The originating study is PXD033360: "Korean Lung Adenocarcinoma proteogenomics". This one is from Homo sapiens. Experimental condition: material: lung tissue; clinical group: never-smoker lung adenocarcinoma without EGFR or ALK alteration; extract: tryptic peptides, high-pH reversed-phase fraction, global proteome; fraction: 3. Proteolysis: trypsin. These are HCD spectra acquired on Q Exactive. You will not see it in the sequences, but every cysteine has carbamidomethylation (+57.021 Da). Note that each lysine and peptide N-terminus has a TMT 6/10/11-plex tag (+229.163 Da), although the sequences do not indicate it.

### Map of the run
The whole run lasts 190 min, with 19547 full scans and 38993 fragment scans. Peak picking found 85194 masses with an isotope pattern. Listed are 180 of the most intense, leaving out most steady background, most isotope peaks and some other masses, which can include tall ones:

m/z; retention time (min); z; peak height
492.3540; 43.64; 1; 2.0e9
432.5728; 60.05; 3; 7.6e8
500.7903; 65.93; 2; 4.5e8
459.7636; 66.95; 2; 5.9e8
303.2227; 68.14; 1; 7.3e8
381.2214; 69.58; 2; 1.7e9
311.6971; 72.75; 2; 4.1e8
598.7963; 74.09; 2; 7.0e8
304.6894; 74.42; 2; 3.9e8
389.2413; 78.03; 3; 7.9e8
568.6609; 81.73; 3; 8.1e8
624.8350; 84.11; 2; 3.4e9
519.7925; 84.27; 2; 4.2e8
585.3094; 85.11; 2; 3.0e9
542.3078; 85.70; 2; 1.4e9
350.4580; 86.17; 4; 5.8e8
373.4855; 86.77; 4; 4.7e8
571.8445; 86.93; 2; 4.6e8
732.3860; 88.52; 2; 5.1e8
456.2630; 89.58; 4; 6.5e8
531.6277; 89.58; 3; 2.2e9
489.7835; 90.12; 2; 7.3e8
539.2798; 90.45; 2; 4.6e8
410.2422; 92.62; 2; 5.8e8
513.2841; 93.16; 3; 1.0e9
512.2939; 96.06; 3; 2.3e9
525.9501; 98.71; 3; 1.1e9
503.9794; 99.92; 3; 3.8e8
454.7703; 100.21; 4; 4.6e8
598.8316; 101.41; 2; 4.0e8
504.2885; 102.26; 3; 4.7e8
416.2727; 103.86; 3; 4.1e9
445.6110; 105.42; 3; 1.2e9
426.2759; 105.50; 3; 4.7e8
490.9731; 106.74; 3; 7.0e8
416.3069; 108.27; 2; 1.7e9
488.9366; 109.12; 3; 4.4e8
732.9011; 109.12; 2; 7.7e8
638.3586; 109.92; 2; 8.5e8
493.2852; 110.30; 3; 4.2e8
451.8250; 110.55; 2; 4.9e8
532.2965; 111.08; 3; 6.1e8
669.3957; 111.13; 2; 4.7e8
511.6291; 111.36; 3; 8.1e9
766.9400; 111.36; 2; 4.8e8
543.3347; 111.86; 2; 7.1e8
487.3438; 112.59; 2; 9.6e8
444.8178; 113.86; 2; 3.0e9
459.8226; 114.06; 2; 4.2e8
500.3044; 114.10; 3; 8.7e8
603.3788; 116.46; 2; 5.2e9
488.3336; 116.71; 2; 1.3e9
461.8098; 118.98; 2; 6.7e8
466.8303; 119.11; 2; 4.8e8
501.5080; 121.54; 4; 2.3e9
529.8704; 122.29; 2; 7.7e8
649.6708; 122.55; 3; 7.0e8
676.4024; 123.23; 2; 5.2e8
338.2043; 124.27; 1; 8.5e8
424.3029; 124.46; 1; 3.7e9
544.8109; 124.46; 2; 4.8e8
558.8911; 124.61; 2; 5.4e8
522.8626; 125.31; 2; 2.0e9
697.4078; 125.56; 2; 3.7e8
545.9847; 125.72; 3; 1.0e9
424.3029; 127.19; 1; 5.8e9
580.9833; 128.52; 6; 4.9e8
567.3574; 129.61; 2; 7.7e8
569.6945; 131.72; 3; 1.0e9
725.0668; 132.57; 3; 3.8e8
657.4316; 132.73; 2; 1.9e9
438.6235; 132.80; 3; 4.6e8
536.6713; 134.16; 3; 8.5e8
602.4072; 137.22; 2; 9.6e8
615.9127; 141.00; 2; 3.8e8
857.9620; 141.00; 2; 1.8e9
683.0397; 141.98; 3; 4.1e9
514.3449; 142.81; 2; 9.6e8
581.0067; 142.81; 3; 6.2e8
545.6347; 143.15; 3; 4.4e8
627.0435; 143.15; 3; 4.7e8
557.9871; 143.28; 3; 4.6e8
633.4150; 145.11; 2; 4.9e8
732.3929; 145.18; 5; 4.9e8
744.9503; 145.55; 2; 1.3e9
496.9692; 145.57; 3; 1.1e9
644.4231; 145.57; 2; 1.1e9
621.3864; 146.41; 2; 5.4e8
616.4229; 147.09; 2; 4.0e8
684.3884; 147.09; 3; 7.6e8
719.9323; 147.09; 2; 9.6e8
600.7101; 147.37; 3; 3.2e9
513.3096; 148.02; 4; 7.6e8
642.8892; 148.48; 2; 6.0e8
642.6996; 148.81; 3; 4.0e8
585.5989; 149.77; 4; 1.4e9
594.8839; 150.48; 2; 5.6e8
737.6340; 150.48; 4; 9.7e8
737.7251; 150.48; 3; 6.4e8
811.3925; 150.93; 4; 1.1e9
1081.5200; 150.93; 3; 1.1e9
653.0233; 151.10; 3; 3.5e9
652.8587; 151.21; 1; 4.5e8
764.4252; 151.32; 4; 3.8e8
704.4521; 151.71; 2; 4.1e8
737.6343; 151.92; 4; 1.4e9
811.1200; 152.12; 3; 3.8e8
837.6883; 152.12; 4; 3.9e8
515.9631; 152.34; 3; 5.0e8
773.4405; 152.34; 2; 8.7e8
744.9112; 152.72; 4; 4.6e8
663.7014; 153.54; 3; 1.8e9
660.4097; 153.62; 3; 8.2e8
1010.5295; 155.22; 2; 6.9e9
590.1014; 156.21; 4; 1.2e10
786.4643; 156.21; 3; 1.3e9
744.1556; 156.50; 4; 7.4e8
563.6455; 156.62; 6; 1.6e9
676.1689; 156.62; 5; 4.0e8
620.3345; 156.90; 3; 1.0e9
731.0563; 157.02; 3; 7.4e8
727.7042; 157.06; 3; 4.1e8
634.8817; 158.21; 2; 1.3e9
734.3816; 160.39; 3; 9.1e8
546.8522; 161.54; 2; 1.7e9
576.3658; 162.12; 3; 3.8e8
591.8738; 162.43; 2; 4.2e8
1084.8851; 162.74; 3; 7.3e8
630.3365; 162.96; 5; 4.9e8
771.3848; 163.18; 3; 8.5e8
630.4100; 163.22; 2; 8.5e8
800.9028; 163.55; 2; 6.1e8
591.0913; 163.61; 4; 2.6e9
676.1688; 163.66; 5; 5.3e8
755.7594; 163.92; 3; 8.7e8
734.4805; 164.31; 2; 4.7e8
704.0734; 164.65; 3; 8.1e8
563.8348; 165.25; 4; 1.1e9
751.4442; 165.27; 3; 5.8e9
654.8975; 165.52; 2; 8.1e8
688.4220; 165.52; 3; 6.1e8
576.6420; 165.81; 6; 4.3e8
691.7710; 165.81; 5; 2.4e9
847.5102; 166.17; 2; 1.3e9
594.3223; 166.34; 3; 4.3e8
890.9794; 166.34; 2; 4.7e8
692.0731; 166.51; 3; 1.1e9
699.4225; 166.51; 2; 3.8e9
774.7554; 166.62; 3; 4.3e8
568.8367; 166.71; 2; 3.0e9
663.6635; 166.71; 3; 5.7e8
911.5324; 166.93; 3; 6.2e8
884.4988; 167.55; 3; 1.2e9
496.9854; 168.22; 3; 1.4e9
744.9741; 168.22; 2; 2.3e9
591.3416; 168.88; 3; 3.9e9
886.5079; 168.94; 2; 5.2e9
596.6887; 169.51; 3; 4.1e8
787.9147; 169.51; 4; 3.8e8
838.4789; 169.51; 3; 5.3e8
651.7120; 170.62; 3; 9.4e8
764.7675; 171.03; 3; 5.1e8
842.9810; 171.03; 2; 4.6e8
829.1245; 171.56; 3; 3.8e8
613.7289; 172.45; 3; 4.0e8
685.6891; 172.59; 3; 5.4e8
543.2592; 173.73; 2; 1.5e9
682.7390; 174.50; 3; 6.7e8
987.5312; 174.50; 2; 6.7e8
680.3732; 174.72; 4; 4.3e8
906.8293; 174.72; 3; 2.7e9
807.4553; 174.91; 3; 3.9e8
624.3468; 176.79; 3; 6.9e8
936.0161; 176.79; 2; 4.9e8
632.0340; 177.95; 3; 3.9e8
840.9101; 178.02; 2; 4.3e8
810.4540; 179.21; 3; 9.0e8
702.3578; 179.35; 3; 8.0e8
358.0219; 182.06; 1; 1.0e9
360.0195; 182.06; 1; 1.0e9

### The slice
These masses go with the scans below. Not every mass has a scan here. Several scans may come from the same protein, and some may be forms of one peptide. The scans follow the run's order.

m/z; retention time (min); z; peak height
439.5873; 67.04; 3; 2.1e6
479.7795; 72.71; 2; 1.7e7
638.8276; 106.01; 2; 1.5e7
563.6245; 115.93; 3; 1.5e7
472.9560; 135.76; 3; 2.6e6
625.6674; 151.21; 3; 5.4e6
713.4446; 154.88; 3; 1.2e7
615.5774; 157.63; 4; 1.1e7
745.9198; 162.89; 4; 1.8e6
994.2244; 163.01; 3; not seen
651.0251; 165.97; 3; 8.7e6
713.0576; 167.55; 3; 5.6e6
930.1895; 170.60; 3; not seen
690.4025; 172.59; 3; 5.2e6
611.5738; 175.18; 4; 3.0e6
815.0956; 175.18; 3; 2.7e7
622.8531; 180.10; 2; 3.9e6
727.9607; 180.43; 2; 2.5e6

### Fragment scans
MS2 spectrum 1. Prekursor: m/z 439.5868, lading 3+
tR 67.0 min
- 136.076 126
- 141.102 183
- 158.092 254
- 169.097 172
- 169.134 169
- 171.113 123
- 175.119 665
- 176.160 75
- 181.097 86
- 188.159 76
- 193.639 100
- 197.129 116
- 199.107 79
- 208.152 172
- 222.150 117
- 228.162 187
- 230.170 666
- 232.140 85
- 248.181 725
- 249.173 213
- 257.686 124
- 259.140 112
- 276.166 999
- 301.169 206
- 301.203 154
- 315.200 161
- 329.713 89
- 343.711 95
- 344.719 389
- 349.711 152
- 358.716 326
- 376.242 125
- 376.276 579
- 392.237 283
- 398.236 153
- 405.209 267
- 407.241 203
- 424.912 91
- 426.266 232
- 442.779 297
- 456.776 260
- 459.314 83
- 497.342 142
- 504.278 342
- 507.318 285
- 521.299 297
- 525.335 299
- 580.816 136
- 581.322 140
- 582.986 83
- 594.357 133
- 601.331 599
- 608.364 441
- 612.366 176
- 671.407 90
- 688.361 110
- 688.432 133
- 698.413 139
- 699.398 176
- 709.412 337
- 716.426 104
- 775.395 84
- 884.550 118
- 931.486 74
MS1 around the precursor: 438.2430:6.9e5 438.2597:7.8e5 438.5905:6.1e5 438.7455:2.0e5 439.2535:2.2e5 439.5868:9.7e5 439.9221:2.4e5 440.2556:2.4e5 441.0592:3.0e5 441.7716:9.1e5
Ions assigned: 276.166 -> y2; 230.170 -> cleaved tag; 175.119 -> y1; 601.331 -> y5; 504.278 -> y4; 358.716 -> b5^2; 525.335 -> b3-NH3; 521.299 -> b8^2; 405.209 -> y3; 456.776 -> b7^2; 158.092 -> y1-NH3; 426.266 -> b2-NH3; 301.169 -> y5^2; 407.241 -> b6^2; 699.398 -> b5-NH3; 612.366 -> b4-NH3; 169.134 -> int PV-CO; 315.200 -> b4^2; 398.236 -> b6-H2O^2; 349.711 -> b5-H2O^2; 698.413 -> b5-H2O; 688.432 -> a5; 222.150 -> b2^2; 197.129 -> int PV; 259.140 -> y2-NH3; 688.361 -> y6; 716.426 -> b5; 193.639 -> b1^2; 775.395 -> y7; 931.486 -> y9
Best hit: RGVSSPVETR, probability 0.99
Source protein: Protein bicaudal D homolog 1 (BICD1, Q96G01)

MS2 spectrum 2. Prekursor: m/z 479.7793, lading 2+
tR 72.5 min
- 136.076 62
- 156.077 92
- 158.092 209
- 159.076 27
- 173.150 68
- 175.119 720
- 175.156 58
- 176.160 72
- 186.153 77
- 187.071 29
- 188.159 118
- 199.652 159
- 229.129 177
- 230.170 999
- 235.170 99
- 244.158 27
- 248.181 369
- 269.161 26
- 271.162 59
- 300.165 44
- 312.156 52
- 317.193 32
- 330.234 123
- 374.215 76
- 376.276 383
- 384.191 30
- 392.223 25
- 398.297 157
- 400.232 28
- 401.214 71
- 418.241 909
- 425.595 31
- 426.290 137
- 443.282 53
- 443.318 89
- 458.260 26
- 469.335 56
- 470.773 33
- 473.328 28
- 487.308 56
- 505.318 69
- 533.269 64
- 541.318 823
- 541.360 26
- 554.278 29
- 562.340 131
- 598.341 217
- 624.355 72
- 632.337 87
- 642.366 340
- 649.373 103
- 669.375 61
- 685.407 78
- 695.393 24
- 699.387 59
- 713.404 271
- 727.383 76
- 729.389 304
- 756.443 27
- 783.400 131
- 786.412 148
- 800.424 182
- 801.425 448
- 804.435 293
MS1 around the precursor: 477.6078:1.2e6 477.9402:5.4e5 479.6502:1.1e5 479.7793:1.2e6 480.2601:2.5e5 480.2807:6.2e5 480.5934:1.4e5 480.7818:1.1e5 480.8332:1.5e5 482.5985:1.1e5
Ions assigned: 230.170 -> cleaved tag; 418.241 -> y4; 541.318 -> b3; 175.119 -> y1; 642.366 -> b4; 713.404 -> b5; 158.092 -> y1-NH3; 229.129 -> y2-NH3; 398.297 -> a2; 426.290 -> b2; 632.337 -> y6; 685.407 -> a5; 624.355 -> b4-H2O; 401.214 -> y4-NH3; 533.269 -> y5; 300.165 -> y3-NH3; 470.773 -> precursor-H2O^2; 317.193 -> y3; 400.232 -> y4-H2O; 695.393 -> b5-H2O
Best hit: PVDTAAR, probability 0.99
Source protein: Eukaryotic translation initiation factor 4B (EIF4B, P23588)

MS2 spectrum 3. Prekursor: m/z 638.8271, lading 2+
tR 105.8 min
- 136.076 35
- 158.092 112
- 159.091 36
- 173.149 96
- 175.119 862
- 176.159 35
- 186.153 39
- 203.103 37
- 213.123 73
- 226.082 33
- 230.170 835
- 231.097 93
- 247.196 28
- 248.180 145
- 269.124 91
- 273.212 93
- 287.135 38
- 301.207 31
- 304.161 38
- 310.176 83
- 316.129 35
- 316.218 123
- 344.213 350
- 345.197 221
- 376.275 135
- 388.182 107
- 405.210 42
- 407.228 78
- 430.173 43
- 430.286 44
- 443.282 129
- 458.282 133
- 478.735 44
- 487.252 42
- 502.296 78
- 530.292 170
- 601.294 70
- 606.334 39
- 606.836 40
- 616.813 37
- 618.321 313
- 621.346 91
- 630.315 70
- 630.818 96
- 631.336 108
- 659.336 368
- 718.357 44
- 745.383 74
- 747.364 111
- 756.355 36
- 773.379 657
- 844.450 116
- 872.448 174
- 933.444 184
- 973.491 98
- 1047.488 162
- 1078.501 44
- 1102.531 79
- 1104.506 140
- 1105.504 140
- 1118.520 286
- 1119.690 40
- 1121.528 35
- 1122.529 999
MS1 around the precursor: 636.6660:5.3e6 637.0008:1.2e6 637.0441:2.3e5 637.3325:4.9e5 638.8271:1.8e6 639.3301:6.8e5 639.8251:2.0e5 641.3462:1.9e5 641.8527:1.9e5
Ions assigned: 175.119 -> y1; 230.170 -> cleaved tag; 773.379 -> b4; 659.336 -> b3; 344.213 -> b1; 618.321 -> y5; 933.444 -> y7; 872.448 -> b5; 530.292 -> b2; 316.218 -> a1; 844.450 -> a5; 158.092 -> y1-NH3; 747.364 -> y6; 631.336 -> a3; 388.182 -> y3-NH3; 973.491 -> b6; 630.818 -> precursor-NH3^2 iso1; 231.097 -> int TE; 1102.531 -> b7; 502.296 -> a2; 745.383 -> a4; 630.315 -> precursor-NH3^2; 601.294 -> y5-NH3; 430.173 -> int WEN; 487.252 -> y4-NH3; 405.210 -> y3; 304.161 -> y2; 287.135 -> y2-NH3; 203.103 -> int TE-CO; 159.091 -> immonium W; 756.355 -> b4-NH3; 316.129 -> int WE
Best hit: NWENVTER, probability 0.99
Source protein: Superoxide dismutase [Mn], mitochondrial (SOD2, P04179)

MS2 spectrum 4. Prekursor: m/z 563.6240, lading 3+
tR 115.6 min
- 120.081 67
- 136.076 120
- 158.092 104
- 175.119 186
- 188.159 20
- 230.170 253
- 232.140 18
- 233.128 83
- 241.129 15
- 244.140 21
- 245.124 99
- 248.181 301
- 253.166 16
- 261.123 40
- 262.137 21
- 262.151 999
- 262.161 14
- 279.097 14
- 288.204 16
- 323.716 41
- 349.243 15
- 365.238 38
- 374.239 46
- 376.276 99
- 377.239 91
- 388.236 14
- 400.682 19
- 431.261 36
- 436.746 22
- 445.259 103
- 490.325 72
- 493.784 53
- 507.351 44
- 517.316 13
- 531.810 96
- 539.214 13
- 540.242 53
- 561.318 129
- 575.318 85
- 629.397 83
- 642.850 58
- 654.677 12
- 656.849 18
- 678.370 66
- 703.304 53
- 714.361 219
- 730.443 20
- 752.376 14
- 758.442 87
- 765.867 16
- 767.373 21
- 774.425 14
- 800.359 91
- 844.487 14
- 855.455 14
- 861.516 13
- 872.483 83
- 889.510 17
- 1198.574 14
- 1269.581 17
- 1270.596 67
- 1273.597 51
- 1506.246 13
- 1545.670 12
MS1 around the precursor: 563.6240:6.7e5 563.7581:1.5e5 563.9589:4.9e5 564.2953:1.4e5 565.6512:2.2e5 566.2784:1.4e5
Ions assigned: 262.151 -> y2; 230.170 -> cleaved tag; 714.361 -> b9^2; 175.119 -> y1; 136.076 -> immonium Y; 158.092 -> y1-NH3; 445.259 -> b5^2; 245.124 -> y2-NH3; 800.359 -> y6; 377.239 -> b1; 758.442 -> b4-NH3; 575.318 -> b7^2; 872.483 -> b5-NH3; 233.128 -> int PY-CO; 629.397 -> b3-NH3; 490.325 -> b2; 120.081 -> immonium F; 493.784 -> b6^2; 540.242 -> y4; 703.304 -> y5; 323.716 -> b3^2; 261.123 -> int PY; 436.746 -> b5-NH3^2; 244.140 -> y2-H2O; 400.682 -> y6^2; 656.849 -> b8^2; 889.510 -> b5; 349.243 -> a1; 279.097 -> int YD; 388.236 -> b4^2; 861.516 -> a5; 539.214 -> int PYYD
Best hit: FLRENPYYDSR, probability 0.99
Source protein: Clathrin heavy chain 1 (CLTC, Q00610)

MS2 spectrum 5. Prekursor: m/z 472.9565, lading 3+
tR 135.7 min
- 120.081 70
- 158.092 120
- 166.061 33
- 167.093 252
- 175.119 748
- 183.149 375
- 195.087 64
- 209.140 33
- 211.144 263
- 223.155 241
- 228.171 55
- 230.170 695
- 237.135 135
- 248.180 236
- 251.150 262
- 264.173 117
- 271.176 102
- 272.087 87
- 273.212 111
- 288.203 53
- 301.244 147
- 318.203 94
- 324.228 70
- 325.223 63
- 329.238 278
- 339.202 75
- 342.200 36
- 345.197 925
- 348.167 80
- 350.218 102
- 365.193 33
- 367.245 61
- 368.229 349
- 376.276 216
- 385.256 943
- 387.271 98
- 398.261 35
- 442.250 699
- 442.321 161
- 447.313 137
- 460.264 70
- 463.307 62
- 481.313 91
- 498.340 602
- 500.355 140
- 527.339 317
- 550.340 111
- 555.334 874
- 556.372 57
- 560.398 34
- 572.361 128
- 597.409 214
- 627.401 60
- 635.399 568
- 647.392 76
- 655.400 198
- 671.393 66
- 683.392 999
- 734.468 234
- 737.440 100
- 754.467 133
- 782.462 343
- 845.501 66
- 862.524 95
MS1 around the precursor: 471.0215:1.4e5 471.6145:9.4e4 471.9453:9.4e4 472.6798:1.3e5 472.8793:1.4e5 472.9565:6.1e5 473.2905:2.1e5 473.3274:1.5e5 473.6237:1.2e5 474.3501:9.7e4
Ions assigned: 683.392 -> b4; 385.256 -> y3; 345.197 -> b1; 555.334 -> b3; 175.119 -> y1; 442.250 -> b2; 230.170 -> cleaved tag; 498.340 -> y4; 635.399 -> y5; 183.149 -> int PL-CO; 368.229 -> y3-NH3; 782.462 -> b5; 527.339 -> a3; 211.144 -> int PL; 251.150 -> int HL; 223.155 -> int HL-CO; 734.468 -> y6; 655.400 -> a4; 237.135 -> int VH; 754.467 -> a5; 158.092 -> y1-NH3; 350.218 -> int VHL; 271.176 -> y2-NH3; 862.524 -> y7; 318.203 -> y5^2; 481.313 -> y4-NH3; 339.202 -> int PLQ; 324.228 -> int LPL; 460.264 -> b6^2; 845.501 -> y7-NH3; 367.245 -> y3-H2O; 288.203 -> y2; 365.193 -> int QVH; 209.140 -> int VH-CO
Best hit: DPLQVHLPLR, probability 0.99
Source protein: Calcium uniporter protein, mitochondrial (MCU, Q8NE86)

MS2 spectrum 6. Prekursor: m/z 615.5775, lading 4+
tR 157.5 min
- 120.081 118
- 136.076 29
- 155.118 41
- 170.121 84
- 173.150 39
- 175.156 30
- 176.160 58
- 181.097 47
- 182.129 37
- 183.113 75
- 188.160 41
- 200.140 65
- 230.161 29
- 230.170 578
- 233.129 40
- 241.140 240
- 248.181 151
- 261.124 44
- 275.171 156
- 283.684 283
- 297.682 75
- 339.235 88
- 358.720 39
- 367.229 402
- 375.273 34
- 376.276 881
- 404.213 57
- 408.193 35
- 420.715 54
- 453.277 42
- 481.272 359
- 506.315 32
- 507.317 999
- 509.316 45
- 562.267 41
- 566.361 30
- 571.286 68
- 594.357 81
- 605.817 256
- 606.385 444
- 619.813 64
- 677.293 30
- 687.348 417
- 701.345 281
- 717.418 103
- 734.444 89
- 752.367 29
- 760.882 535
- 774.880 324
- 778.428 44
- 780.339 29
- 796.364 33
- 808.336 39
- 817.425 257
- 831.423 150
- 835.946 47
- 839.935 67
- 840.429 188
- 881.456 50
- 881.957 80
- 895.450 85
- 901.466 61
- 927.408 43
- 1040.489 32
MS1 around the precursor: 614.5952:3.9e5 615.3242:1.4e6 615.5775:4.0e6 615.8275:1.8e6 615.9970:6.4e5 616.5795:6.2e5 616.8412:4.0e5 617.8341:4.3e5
Ions assigned: 507.317 -> y2; 376.276 -> y1; 230.170 -> cleaved tag; 606.385 -> y3; 367.229 -> b1; 481.272 -> b2; 241.140 -> b2^2; 840.429 -> b5; 120.081 -> immonium F; 717.418 -> y4-NH3; 734.444 -> y4; 339.235 -> a1; 594.357 -> b3; 297.682 -> b3^2; 420.715 -> b5^2; 261.124 -> int PY; 453.277 -> a2; 233.129 -> int PY-CO; 408.193 -> int PYF; 566.361 -> a3; 136.076 -> immonium Y
Best hit: HNIMDFAM(+15.99)PYFIQVMK, probability 0.90
Source protein: Clathrin heavy chain 1 (CLTC, Q00610)

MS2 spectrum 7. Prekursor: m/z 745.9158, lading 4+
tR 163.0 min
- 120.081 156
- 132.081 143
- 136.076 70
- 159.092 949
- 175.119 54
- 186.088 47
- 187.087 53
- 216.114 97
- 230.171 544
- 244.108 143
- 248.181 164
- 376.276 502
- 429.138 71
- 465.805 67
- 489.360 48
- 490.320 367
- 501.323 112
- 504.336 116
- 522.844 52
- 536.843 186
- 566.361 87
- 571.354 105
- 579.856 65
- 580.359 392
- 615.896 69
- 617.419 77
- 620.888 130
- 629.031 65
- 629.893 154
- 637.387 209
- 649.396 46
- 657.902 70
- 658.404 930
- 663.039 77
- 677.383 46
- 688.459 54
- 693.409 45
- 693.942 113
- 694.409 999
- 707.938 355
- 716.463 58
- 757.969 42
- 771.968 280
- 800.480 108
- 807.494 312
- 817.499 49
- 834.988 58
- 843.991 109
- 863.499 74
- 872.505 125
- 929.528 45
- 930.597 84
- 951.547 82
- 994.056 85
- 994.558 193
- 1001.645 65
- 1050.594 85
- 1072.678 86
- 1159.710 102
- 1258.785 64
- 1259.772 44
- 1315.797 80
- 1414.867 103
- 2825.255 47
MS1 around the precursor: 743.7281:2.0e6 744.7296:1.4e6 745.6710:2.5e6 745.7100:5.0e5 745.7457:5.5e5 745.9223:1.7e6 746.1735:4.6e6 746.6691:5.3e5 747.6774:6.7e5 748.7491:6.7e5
Ions assigned: 694.409 -> y4; 159.092 -> immonium W; 658.404 -> b9^2; 230.171 -> cleaved tag; 376.276 -> y1; 580.359 -> b7^2; 490.320 -> y2; 707.938 -> b10^2; 807.494 -> y5; 771.968 -> b11^2; 637.387 -> y3; 994.558 -> b16^2 iso1; 536.843 -> b6^2; 120.081 -> immonium F; 629.893 -> b8^2; 244.108 -> int GW; 620.888 -> b8-H2O^2; 872.505 -> b14^2; 501.323 -> b5^2; 843.991 -> b13^2; 800.480 -> b12^2; 571.354 -> b7-H2O^2; 1414.867 -> b10; 1159.710 -> b7; 216.114 -> int GW-CO; 1072.678 -> b6; 994.056 -> b16^2; 1050.594 -> y7; 930.597 -> b4; 1315.797 -> b9; 863.499 -> b14-H2O^2; 465.805 -> b4^2; 1001.645 -> b5; 1258.785 -> b8; 834.988 -> b13-H2O^2; 186.088 -> int QG; 677.383 -> y4-NH3; 649.396 -> b9-H2O^2
Best hit: EKLTAASVGVQGSGWGWLGFNK selected as M+1, probability 0.90
Source protein: Superoxide dismutase [Mn], mitochondrial (SOD2, P04179)

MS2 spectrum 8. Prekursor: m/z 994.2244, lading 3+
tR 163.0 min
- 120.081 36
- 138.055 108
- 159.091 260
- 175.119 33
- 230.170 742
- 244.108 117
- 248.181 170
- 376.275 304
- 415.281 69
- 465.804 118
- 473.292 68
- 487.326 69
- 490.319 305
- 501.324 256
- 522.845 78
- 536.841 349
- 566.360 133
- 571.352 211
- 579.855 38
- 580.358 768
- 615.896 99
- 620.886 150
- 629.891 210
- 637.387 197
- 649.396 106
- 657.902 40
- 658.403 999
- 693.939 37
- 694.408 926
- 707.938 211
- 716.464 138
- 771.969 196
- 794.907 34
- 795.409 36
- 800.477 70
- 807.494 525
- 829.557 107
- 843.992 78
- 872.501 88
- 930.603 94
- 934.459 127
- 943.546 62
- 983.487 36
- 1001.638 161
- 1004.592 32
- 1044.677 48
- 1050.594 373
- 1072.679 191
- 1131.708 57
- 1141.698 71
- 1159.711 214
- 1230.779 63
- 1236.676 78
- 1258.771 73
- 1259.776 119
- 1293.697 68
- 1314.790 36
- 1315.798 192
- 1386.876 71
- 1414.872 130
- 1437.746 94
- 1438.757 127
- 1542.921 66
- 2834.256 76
Ions assigned: 658.403 -> b9^2; 694.408 -> y4; 580.358 -> b7^2; 230.170 -> cleaved tag; 807.494 -> y5; 1050.594 -> y7; 536.841 -> b6^2; 490.319 -> y2; 376.275 -> y1; 159.091 -> immonium W; 501.324 -> b5^2; 1159.711 -> b7; 707.938 -> b10^2; 571.352 -> b7-H2O^2; 629.891 -> b8^2; 637.387 -> y3; 771.969 -> b11^2; 1315.798 -> b9; 1072.679 -> b6; 1001.638 -> b5; 620.886 -> b8-H2O^2; 716.464 -> b2; 1414.872 -> b10; 1438.757 -> y11 iso1; 1259.776 -> b8 iso1; 465.804 -> b4^2; 244.108 -> int GW; 829.557 -> b3; 649.396 -> b9-H2O^2; 930.603 -> b4; 1437.746 -> y11; 872.501 -> b14^2; 843.992 -> b13^2; 1236.676 -> y8; 1258.771 -> b8; 1386.876 -> a10; 1141.698 -> b7-H2O; 800.477 -> b12^2; 415.281 -> b3^2; 473.292 -> y2-NH3; 1293.697 -> y9; 1542.921 -> b11; 1230.779 -> a8; 1131.708 -> a7; 1044.677 -> a6; 120.081 -> immonium F
Best hit: EKLTAASVGVQGSGWGWLGFNK selected as M+1, probability 0.99
Source protein: Superoxide dismutase [Mn], mitochondrial (SOD2, P04179)

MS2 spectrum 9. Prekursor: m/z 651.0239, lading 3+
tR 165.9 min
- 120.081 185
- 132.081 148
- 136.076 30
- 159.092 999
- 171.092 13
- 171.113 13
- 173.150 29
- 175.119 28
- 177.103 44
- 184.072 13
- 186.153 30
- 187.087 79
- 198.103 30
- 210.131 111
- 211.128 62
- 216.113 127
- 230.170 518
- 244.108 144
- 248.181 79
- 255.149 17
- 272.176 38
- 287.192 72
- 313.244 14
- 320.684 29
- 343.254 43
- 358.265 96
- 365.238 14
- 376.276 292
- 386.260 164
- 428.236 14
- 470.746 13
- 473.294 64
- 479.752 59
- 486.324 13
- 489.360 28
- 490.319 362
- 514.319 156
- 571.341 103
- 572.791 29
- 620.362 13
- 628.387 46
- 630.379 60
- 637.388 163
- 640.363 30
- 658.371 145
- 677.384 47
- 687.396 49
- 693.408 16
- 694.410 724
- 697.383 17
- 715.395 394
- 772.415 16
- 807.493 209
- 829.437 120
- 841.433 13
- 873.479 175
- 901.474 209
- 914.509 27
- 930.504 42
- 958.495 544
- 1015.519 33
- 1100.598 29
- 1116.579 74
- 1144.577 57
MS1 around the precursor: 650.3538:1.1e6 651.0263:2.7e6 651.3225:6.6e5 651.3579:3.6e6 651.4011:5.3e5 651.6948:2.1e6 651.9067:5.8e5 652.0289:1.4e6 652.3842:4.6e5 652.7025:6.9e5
Ions assigned: 159.092 -> immonium W; 694.410 -> y4; 958.495 -> b8; 230.170 -> cleaved tag; 715.395 -> b6; 490.319 -> y2; 376.276 -> y1; 807.493 -> y5; 901.474 -> b7; 120.081 -> immonium F; 873.479 -> a7; 386.260 -> b2; 637.388 -> y3; 514.319 -> b3; 658.371 -> b5; 244.108 -> int GW; 216.113 -> int GW-CO; 571.341 -> b4; 358.265 -> a2; 1116.579 -> a9; 287.192 -> b1; 473.294 -> y2-NH3; 630.379 -> a5; 1144.577 -> b9; 687.396 -> a6; 677.384 -> y4-NH3; 930.504 -> a8; 640.363 -> b5-H2O; 697.383 -> b6-H2O; 620.362 -> y3-NH3; 171.113 -> int LG; 486.324 -> a3
Best hit: GVQGSGWGWLGFNK, probability 0.99
Source protein: Superoxide dismutase [Mn], mitochondrial (SOD2, P04179)

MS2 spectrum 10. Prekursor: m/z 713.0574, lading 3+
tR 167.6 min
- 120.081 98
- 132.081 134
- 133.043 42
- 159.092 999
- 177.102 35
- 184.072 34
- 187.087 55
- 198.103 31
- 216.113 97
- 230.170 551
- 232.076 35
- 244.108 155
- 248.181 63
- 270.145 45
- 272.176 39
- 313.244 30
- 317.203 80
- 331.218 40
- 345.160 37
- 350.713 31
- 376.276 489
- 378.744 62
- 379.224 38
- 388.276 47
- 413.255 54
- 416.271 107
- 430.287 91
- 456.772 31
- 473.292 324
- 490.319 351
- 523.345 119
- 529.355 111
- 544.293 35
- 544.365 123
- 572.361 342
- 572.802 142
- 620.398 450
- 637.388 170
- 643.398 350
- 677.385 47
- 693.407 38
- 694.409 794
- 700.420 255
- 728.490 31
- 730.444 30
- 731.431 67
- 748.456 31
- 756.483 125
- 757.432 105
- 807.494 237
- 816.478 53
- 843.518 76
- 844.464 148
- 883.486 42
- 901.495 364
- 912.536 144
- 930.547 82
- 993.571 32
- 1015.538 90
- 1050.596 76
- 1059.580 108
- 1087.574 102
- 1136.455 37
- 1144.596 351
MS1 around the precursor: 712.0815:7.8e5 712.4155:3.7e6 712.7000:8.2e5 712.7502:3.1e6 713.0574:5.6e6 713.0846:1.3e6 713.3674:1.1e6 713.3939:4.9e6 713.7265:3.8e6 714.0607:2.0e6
Relative to scan 9, the neutral mass is about 186.10 Da heavier. The peaks in common include scan 9's y1, y2, y3, y4 and y5. Shifted by that mass: that scan's b1 to 473.292 (b3 here), b2 to 572.361 (b4 here), b3 to 700.420 (b5 here), b6 to 901.495 (b8 here), b7 to 1087.574 (b9 here).
Ions assigned: 159.092 -> immonium W; 694.409 -> y4; 230.170 -> cleaved tag; 376.276 -> y1; 901.495 -> b8; 490.319 -> y2; 1144.596 -> b10; 572.361 -> b4; 473.292 -> b3; 700.420 -> b5; 807.494 -> y5; 637.388 -> y3; 244.108 -> int GW; 544.365 -> a4; 1059.580 -> a9; 416.271 -> b2; 1087.574 -> b9; 120.081 -> immonium F; 216.113 -> int GW-CO; 317.203 -> b1; 1050.596 -> y7; 677.385 -> y4-NH3; 388.276 -> a2; 883.486 -> b8-H2O; 993.571 -> y6
Best hit: SVGVQGSGWGWLGFNK, probability 0.99
Source protein: Superoxide dismutase [Mn], mitochondrial (SOD2, P04179)

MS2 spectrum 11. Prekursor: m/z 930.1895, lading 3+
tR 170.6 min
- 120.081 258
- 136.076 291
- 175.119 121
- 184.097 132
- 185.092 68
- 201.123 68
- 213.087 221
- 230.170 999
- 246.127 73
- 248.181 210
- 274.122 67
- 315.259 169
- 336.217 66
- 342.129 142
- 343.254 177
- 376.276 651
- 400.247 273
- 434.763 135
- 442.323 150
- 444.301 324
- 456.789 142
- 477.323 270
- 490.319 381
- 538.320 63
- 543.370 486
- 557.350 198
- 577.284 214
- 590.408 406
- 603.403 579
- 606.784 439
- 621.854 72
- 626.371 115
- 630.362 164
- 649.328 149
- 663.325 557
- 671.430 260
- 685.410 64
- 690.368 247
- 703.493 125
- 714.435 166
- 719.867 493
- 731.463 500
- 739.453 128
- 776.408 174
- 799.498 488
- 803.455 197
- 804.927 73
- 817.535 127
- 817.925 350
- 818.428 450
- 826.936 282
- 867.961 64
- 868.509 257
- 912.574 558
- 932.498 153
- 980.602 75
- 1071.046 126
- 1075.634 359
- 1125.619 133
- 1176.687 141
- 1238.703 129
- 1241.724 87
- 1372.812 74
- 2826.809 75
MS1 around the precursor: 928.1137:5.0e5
Ions assigned: 230.170 -> cleaved tag; 376.276 -> y1; 603.403 -> y3; 912.574 -> b6; 731.463 -> y4; 543.370 -> b3; 490.319 -> y2; 1075.634 -> b7; 444.301 -> b2; 136.076 -> immonium Y; 671.430 -> b4; 714.435 -> y4-NH3; 1176.687 -> b8; 434.763 -> y5^2; 1125.619 -> y7; 1238.703 -> y8; 1372.812 -> b10-H2O
Best hit: TLVQQLYTTLCIEQHQLNK, probability 0.98
Source protein: Calcium uniporter protein, mitochondrial (MCU, Q8NE86)

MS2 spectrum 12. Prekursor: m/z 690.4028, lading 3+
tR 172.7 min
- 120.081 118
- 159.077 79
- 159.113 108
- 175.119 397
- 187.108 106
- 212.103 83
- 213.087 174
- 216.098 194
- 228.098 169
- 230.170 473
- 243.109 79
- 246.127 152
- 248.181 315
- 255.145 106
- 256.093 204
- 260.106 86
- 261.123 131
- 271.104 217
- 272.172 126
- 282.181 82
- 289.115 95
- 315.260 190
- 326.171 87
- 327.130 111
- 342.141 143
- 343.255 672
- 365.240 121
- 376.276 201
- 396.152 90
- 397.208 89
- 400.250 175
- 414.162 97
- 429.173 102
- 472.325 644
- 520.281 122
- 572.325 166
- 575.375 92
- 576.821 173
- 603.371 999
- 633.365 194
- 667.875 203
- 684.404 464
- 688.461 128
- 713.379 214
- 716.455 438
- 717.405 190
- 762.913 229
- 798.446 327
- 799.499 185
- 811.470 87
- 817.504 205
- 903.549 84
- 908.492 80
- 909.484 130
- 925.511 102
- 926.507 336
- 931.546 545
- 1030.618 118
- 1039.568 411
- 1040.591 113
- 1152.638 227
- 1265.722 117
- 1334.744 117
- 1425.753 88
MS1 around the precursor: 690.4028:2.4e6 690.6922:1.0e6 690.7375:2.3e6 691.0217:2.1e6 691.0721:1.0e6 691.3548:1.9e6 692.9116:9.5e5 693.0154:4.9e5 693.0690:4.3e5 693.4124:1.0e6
Ions assigned: 603.371 -> b3; 343.255 -> b1; 472.325 -> y4; 931.546 -> b6; 230.170 -> cleaved tag; 684.404 -> y6; 716.455 -> b4; 175.119 -> y1; 926.507 -> y8; 798.446 -> y7; 817.504 -> b5; 216.098 -> int TN; 315.260 -> a1; 799.499 -> b5-H2O; 213.087 -> int PD; 261.123 -> int PY; 909.484 -> y8-NH3; 688.461 -> a4; 1030.618 -> b7; 327.130 -> int NPD; 575.375 -> a3; 397.208 -> int PDLA; 326.171 -> int PDL; 903.549 -> a6; 212.103 -> int NP; 908.492 -> y8-H2O; 243.109 -> int QN
Best hit: IPYITNVLQNPDLALR, probability 0.99
Source protein: Clathrin heavy chain 1 (CLTC, Q00610)

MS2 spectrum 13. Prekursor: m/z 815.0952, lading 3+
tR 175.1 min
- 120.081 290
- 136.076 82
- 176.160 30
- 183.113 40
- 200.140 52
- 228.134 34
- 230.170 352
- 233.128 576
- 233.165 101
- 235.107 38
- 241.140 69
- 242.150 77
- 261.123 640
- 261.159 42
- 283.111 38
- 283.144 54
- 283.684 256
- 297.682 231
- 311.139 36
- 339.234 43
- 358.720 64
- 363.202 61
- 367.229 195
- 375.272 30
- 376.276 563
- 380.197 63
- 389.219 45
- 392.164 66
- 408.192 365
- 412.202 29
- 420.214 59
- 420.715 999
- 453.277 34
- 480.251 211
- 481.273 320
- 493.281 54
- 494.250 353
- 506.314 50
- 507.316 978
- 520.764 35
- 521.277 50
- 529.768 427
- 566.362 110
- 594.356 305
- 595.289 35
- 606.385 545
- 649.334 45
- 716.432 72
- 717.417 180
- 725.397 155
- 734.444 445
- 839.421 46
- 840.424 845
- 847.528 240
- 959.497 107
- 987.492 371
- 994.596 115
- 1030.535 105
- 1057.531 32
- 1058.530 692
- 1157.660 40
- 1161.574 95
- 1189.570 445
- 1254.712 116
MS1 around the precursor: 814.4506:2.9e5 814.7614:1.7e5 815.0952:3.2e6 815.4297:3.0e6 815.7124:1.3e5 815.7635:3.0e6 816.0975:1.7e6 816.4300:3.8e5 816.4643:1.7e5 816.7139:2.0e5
Relative to scan 6, this peptide measures about 16.02 Da lighter. Recurring here: that scan's b3, b3^2, b5, b5^2, y1, y2, y3 and y4.
Ions assigned: 420.715 -> b5^2; 507.316 -> y2; 840.424 -> b5; 1058.530 -> b7; 261.123 -> int PY; 233.128 -> int PY-CO; 376.276 -> y1; 606.385 -> y3; 734.444 -> y4; 1189.570 -> b8; 529.768 -> b7^2; 987.492 -> b6; 408.192 -> int PYF; 494.250 -> b6^2; 230.170 -> cleaved tag; 481.273 -> b2; 594.356 -> b3; 120.081 -> immonium F; 847.528 -> y5; 297.682 -> b3^2; 367.229 -> b1; 717.417 -> y4-NH3; 725.397 -> b4; 1254.712 -> y8; 994.596 -> y6; 566.362 -> a3; 959.497 -> a6; 1030.535 -> a7; 233.165 -> int FI-CO; 1161.574 -> a8; 136.076 -> immonium Y; 242.150 -> int IQ; 716.432 -> y4-H2O; 241.140 -> b2^2; 392.164 -> int MPY; 363.202 -> b4^2; 283.144 -> int YF-CO; 200.140 -> int NI-CO; 521.277 -> int PYFI; 649.334 -> int PYFIQ; 389.219 -> int FIQ; 339.234 -> a1; 261.159 -> int FI; 1157.660 -> y7; 311.139 -> int YF; 595.289 -> b8^2; 520.764 -> b7-H2O^2; 453.277 -> a2; 228.134 -> int NI; 412.202 -> b5-NH3^2
Best hit: HNIMDFAMPYFIQVMK, probability 0.99
Source protein: Clathrin heavy chain 1 (CLTC, Q00610)

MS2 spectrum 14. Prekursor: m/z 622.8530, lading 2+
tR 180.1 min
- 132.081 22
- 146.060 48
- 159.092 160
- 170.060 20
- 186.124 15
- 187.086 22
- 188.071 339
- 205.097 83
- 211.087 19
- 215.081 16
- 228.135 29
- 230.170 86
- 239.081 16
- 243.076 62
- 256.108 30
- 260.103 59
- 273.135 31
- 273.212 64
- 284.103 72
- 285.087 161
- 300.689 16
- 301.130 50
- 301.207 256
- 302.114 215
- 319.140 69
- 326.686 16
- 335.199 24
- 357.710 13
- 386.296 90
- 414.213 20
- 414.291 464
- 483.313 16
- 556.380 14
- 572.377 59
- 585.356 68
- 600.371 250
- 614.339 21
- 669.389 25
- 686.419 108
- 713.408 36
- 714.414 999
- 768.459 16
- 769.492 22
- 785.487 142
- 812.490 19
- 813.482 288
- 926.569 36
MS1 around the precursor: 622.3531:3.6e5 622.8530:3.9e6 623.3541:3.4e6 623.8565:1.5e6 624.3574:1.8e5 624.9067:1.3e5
Ions assigned: 714.414 -> b4; 414.291 -> b2; 813.482 -> b5; 301.207 -> b1; 600.371 -> b3; 302.114 -> y2-NH3; 159.092 -> immonium W; 785.487 -> a5; 686.419 -> a4; 386.296 -> a2; 230.170 -> cleaved tag; 205.097 -> y1; 319.140 -> y2; 273.212 -> a1; 572.377 -> a3; 301.130 -> y2-H2O; 926.569 -> b6; 228.135 -> int IN; 187.086 -> y1-H2O; 614.339 -> precursor-NH3^2; 414.213 -> y3-H2O
Best hit: AIWNVINW, probability 0.99
Source protein: Superoxide dismutase [Mn], mitochondrial (SOD2, P04179)

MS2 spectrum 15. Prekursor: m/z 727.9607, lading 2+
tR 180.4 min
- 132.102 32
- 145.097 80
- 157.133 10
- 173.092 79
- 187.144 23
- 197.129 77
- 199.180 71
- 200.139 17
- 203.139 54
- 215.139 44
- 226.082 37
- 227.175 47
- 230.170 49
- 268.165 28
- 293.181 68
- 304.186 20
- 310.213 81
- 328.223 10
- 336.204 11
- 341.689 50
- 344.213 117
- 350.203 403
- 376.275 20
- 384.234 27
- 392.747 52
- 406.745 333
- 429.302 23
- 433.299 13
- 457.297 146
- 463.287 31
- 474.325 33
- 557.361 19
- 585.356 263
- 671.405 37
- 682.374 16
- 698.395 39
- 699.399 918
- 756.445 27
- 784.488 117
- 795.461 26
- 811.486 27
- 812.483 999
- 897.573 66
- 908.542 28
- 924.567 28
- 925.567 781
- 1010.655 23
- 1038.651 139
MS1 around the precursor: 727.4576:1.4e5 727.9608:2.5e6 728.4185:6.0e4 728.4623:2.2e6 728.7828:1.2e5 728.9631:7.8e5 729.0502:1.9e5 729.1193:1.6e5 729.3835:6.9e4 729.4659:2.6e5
Ions assigned: 812.483 -> b5; 699.399 -> b4; 925.567 -> b6; 585.356 -> b3; 457.297 -> b2; 1038.651 -> b7; 784.488 -> a5; 344.213 -> b1; 310.213 -> int ILT-H2O; 145.097 -> int TA-CO; 173.092 -> int TA; 197.129 -> int LT-H2O; 199.180 -> int LL-CO; 897.573 -> a6; 203.139 -> y2; 230.170 -> cleaved tag; 227.175 -> int LL; 215.139 -> int LT; 671.405 -> a4; 132.102 -> y1; 908.542 -> b6-NH3; 795.461 -> b5-NH3; 429.302 -> a2; 1010.655 -> a7; 187.144 -> int LT-CO; 304.186 -> y3; 557.361 -> a3; 682.374 -> b4-NH3; 328.223 -> int ILT
Best hit: NLQNLLILTAI, probability 0.99
Source protein: Clathrin heavy chain 1 (CLTC, Q00610) (or a close relative)

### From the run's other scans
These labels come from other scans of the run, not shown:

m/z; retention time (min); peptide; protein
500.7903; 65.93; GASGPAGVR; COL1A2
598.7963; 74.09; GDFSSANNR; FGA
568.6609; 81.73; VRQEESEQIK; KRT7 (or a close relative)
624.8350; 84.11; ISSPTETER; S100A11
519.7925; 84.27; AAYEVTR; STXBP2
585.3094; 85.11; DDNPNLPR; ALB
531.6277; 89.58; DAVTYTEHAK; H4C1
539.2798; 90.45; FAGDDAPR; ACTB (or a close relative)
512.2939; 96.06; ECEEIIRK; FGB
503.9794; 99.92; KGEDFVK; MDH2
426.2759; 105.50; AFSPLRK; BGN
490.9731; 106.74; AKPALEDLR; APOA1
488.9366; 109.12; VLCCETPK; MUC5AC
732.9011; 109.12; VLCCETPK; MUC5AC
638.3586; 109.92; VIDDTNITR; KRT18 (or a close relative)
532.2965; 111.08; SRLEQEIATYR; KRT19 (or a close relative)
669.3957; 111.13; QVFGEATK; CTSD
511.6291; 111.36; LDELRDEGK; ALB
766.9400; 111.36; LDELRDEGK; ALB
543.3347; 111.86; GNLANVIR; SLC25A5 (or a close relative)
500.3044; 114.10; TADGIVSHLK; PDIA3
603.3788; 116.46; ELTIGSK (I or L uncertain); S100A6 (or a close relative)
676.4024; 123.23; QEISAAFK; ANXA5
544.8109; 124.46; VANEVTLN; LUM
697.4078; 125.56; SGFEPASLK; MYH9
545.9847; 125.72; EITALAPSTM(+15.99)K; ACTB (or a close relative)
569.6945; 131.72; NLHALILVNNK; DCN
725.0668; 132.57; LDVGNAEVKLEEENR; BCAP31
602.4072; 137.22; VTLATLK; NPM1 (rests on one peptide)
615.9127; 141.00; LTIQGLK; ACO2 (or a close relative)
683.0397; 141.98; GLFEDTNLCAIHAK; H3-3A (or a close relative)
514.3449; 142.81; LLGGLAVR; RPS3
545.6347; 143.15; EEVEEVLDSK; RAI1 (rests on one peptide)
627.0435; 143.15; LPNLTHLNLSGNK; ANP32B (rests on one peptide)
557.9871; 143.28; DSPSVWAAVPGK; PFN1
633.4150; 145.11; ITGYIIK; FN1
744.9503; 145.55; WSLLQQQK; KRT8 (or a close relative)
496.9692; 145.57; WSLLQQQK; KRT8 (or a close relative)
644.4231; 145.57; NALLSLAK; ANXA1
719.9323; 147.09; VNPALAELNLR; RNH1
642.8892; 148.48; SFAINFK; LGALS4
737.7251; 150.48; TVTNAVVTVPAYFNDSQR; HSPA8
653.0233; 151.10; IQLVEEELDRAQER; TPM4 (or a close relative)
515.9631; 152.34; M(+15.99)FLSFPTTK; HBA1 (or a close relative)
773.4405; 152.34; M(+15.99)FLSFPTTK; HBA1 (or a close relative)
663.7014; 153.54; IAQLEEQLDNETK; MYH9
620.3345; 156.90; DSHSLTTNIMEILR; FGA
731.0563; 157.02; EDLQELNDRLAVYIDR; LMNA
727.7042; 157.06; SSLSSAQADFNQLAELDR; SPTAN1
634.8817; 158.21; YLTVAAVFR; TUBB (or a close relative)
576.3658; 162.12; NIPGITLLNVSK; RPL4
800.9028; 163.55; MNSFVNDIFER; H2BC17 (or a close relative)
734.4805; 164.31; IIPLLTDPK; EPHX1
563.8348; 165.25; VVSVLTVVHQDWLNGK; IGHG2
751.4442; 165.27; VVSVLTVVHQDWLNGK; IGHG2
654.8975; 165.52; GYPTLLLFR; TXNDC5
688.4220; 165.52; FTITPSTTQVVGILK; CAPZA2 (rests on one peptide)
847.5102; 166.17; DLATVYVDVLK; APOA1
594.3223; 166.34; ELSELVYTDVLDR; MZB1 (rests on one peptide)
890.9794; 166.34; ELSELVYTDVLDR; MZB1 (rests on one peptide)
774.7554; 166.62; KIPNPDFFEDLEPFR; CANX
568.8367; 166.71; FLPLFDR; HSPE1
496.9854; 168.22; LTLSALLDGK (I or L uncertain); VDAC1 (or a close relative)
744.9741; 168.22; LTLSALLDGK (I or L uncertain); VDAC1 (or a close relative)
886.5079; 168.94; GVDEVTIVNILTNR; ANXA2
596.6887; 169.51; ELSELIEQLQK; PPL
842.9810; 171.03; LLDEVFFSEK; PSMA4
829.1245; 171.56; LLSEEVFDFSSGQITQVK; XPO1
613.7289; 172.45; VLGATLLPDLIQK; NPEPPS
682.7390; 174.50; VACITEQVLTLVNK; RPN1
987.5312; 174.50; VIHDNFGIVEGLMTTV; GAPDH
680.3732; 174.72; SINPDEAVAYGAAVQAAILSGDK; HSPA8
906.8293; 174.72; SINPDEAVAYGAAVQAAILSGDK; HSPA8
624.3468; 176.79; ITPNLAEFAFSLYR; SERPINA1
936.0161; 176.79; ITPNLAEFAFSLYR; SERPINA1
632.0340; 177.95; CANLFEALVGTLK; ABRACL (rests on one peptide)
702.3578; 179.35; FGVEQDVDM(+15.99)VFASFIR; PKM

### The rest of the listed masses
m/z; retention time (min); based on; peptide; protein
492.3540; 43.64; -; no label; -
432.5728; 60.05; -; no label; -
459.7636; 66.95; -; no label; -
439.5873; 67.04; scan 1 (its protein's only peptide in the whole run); RGVSSPVETR; BICD1 (rests on one peptide)
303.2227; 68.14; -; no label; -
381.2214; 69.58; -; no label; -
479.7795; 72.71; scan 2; PVDTAAR; EIF4B
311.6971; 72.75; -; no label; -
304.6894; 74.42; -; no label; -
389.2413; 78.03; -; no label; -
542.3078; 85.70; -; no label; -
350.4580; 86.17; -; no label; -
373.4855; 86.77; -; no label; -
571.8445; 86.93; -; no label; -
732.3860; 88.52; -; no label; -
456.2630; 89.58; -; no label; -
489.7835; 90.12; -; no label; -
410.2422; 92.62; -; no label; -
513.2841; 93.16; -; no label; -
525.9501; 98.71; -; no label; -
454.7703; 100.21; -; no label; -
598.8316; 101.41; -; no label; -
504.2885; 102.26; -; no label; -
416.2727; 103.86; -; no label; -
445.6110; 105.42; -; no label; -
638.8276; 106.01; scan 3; NWENVTER; SOD2
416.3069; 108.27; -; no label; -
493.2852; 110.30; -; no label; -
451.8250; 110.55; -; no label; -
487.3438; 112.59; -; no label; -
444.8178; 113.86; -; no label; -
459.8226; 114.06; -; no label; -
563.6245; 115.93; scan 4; FLRENPYYDSR; CLTC
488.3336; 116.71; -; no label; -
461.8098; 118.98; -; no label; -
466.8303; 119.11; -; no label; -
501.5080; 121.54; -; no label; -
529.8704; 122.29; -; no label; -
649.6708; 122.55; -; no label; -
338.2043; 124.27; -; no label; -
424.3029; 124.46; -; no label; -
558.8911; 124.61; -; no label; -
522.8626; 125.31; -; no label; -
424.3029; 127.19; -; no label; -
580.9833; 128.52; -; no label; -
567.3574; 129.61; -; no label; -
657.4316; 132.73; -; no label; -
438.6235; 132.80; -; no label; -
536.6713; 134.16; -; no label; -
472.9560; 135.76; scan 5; DPLQVHLPLR; MCU
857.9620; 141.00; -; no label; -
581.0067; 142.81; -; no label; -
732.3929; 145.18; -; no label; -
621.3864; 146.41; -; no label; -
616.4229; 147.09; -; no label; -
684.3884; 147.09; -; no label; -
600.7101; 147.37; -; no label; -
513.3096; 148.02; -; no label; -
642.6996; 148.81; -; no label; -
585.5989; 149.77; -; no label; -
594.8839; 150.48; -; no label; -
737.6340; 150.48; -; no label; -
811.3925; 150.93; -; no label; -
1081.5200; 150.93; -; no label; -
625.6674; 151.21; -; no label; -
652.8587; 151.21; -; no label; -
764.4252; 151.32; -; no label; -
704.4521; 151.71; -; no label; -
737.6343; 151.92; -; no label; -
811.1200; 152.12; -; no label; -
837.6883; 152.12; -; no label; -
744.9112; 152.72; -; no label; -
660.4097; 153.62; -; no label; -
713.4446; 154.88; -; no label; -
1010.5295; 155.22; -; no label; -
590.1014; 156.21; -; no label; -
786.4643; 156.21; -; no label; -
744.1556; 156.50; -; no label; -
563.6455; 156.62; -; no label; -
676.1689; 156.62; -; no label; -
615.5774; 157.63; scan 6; HNIMDFAM(+15.99)PYFIQVMK; CLTC
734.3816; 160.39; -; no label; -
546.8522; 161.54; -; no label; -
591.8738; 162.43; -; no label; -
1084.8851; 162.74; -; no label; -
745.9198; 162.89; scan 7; EKLTAASVGVQGSGWGWLGFNK selected as M+1; SOD2
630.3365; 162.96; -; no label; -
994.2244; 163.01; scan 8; EKLTAASVGVQGSGWGWLGFNK selected as M+1; SOD2
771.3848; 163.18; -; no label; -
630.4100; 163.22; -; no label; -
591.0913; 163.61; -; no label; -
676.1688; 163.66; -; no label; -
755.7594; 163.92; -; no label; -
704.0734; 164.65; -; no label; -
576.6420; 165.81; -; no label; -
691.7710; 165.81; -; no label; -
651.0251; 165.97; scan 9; GVQGSGWGWLGFNK; SOD2
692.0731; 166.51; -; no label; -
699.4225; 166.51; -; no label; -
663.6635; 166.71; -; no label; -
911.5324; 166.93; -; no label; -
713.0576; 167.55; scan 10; SVGVQGSGWGWLGFNK; SOD2
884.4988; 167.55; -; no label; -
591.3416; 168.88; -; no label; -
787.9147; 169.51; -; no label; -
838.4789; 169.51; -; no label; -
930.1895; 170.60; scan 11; TLVQQLYTTLCIEQHQLNK; MCU
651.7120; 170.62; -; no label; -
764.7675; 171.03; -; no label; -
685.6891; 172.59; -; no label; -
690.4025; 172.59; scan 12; IPYITNVLQNPDLALR; CLTC
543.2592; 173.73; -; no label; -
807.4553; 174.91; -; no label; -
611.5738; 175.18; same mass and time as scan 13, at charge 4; HNIMDFAMPYFIQVMK; CLTC
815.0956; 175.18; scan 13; HNIMDFAMPYFIQVMK; CLTC
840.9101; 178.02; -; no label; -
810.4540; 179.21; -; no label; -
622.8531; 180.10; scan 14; AIWNVINW; SOD2
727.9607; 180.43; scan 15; NLQNLLILTAI; CLTC (or a close relative)
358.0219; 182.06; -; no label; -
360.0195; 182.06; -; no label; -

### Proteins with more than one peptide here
- Scans 3, 7, 8, 9, 10 and 14: 5 peptides of Superoxide dismutase [Mn], mitochondrial (SOD2, P04179). These scans cover residues 133-154 and 203-216 of its 222 residues.
- Scans 4, 6, 12, 13 and 15: 4 peptides of Clathrin heavy chain 1 (CLTC, Q00610). These scans cover residues 335-350, 893-903, 1023-1033 and 1589-1604 of its 1675 residues. 1 of the peptides could also come from a close relative.
- Scans 5 and 11: 2 peptides of Calcium uniporter protein, mitochondrial (MCU, Q8NE86). These scans cover residues 181-199 and 336-345 of its 351 residues.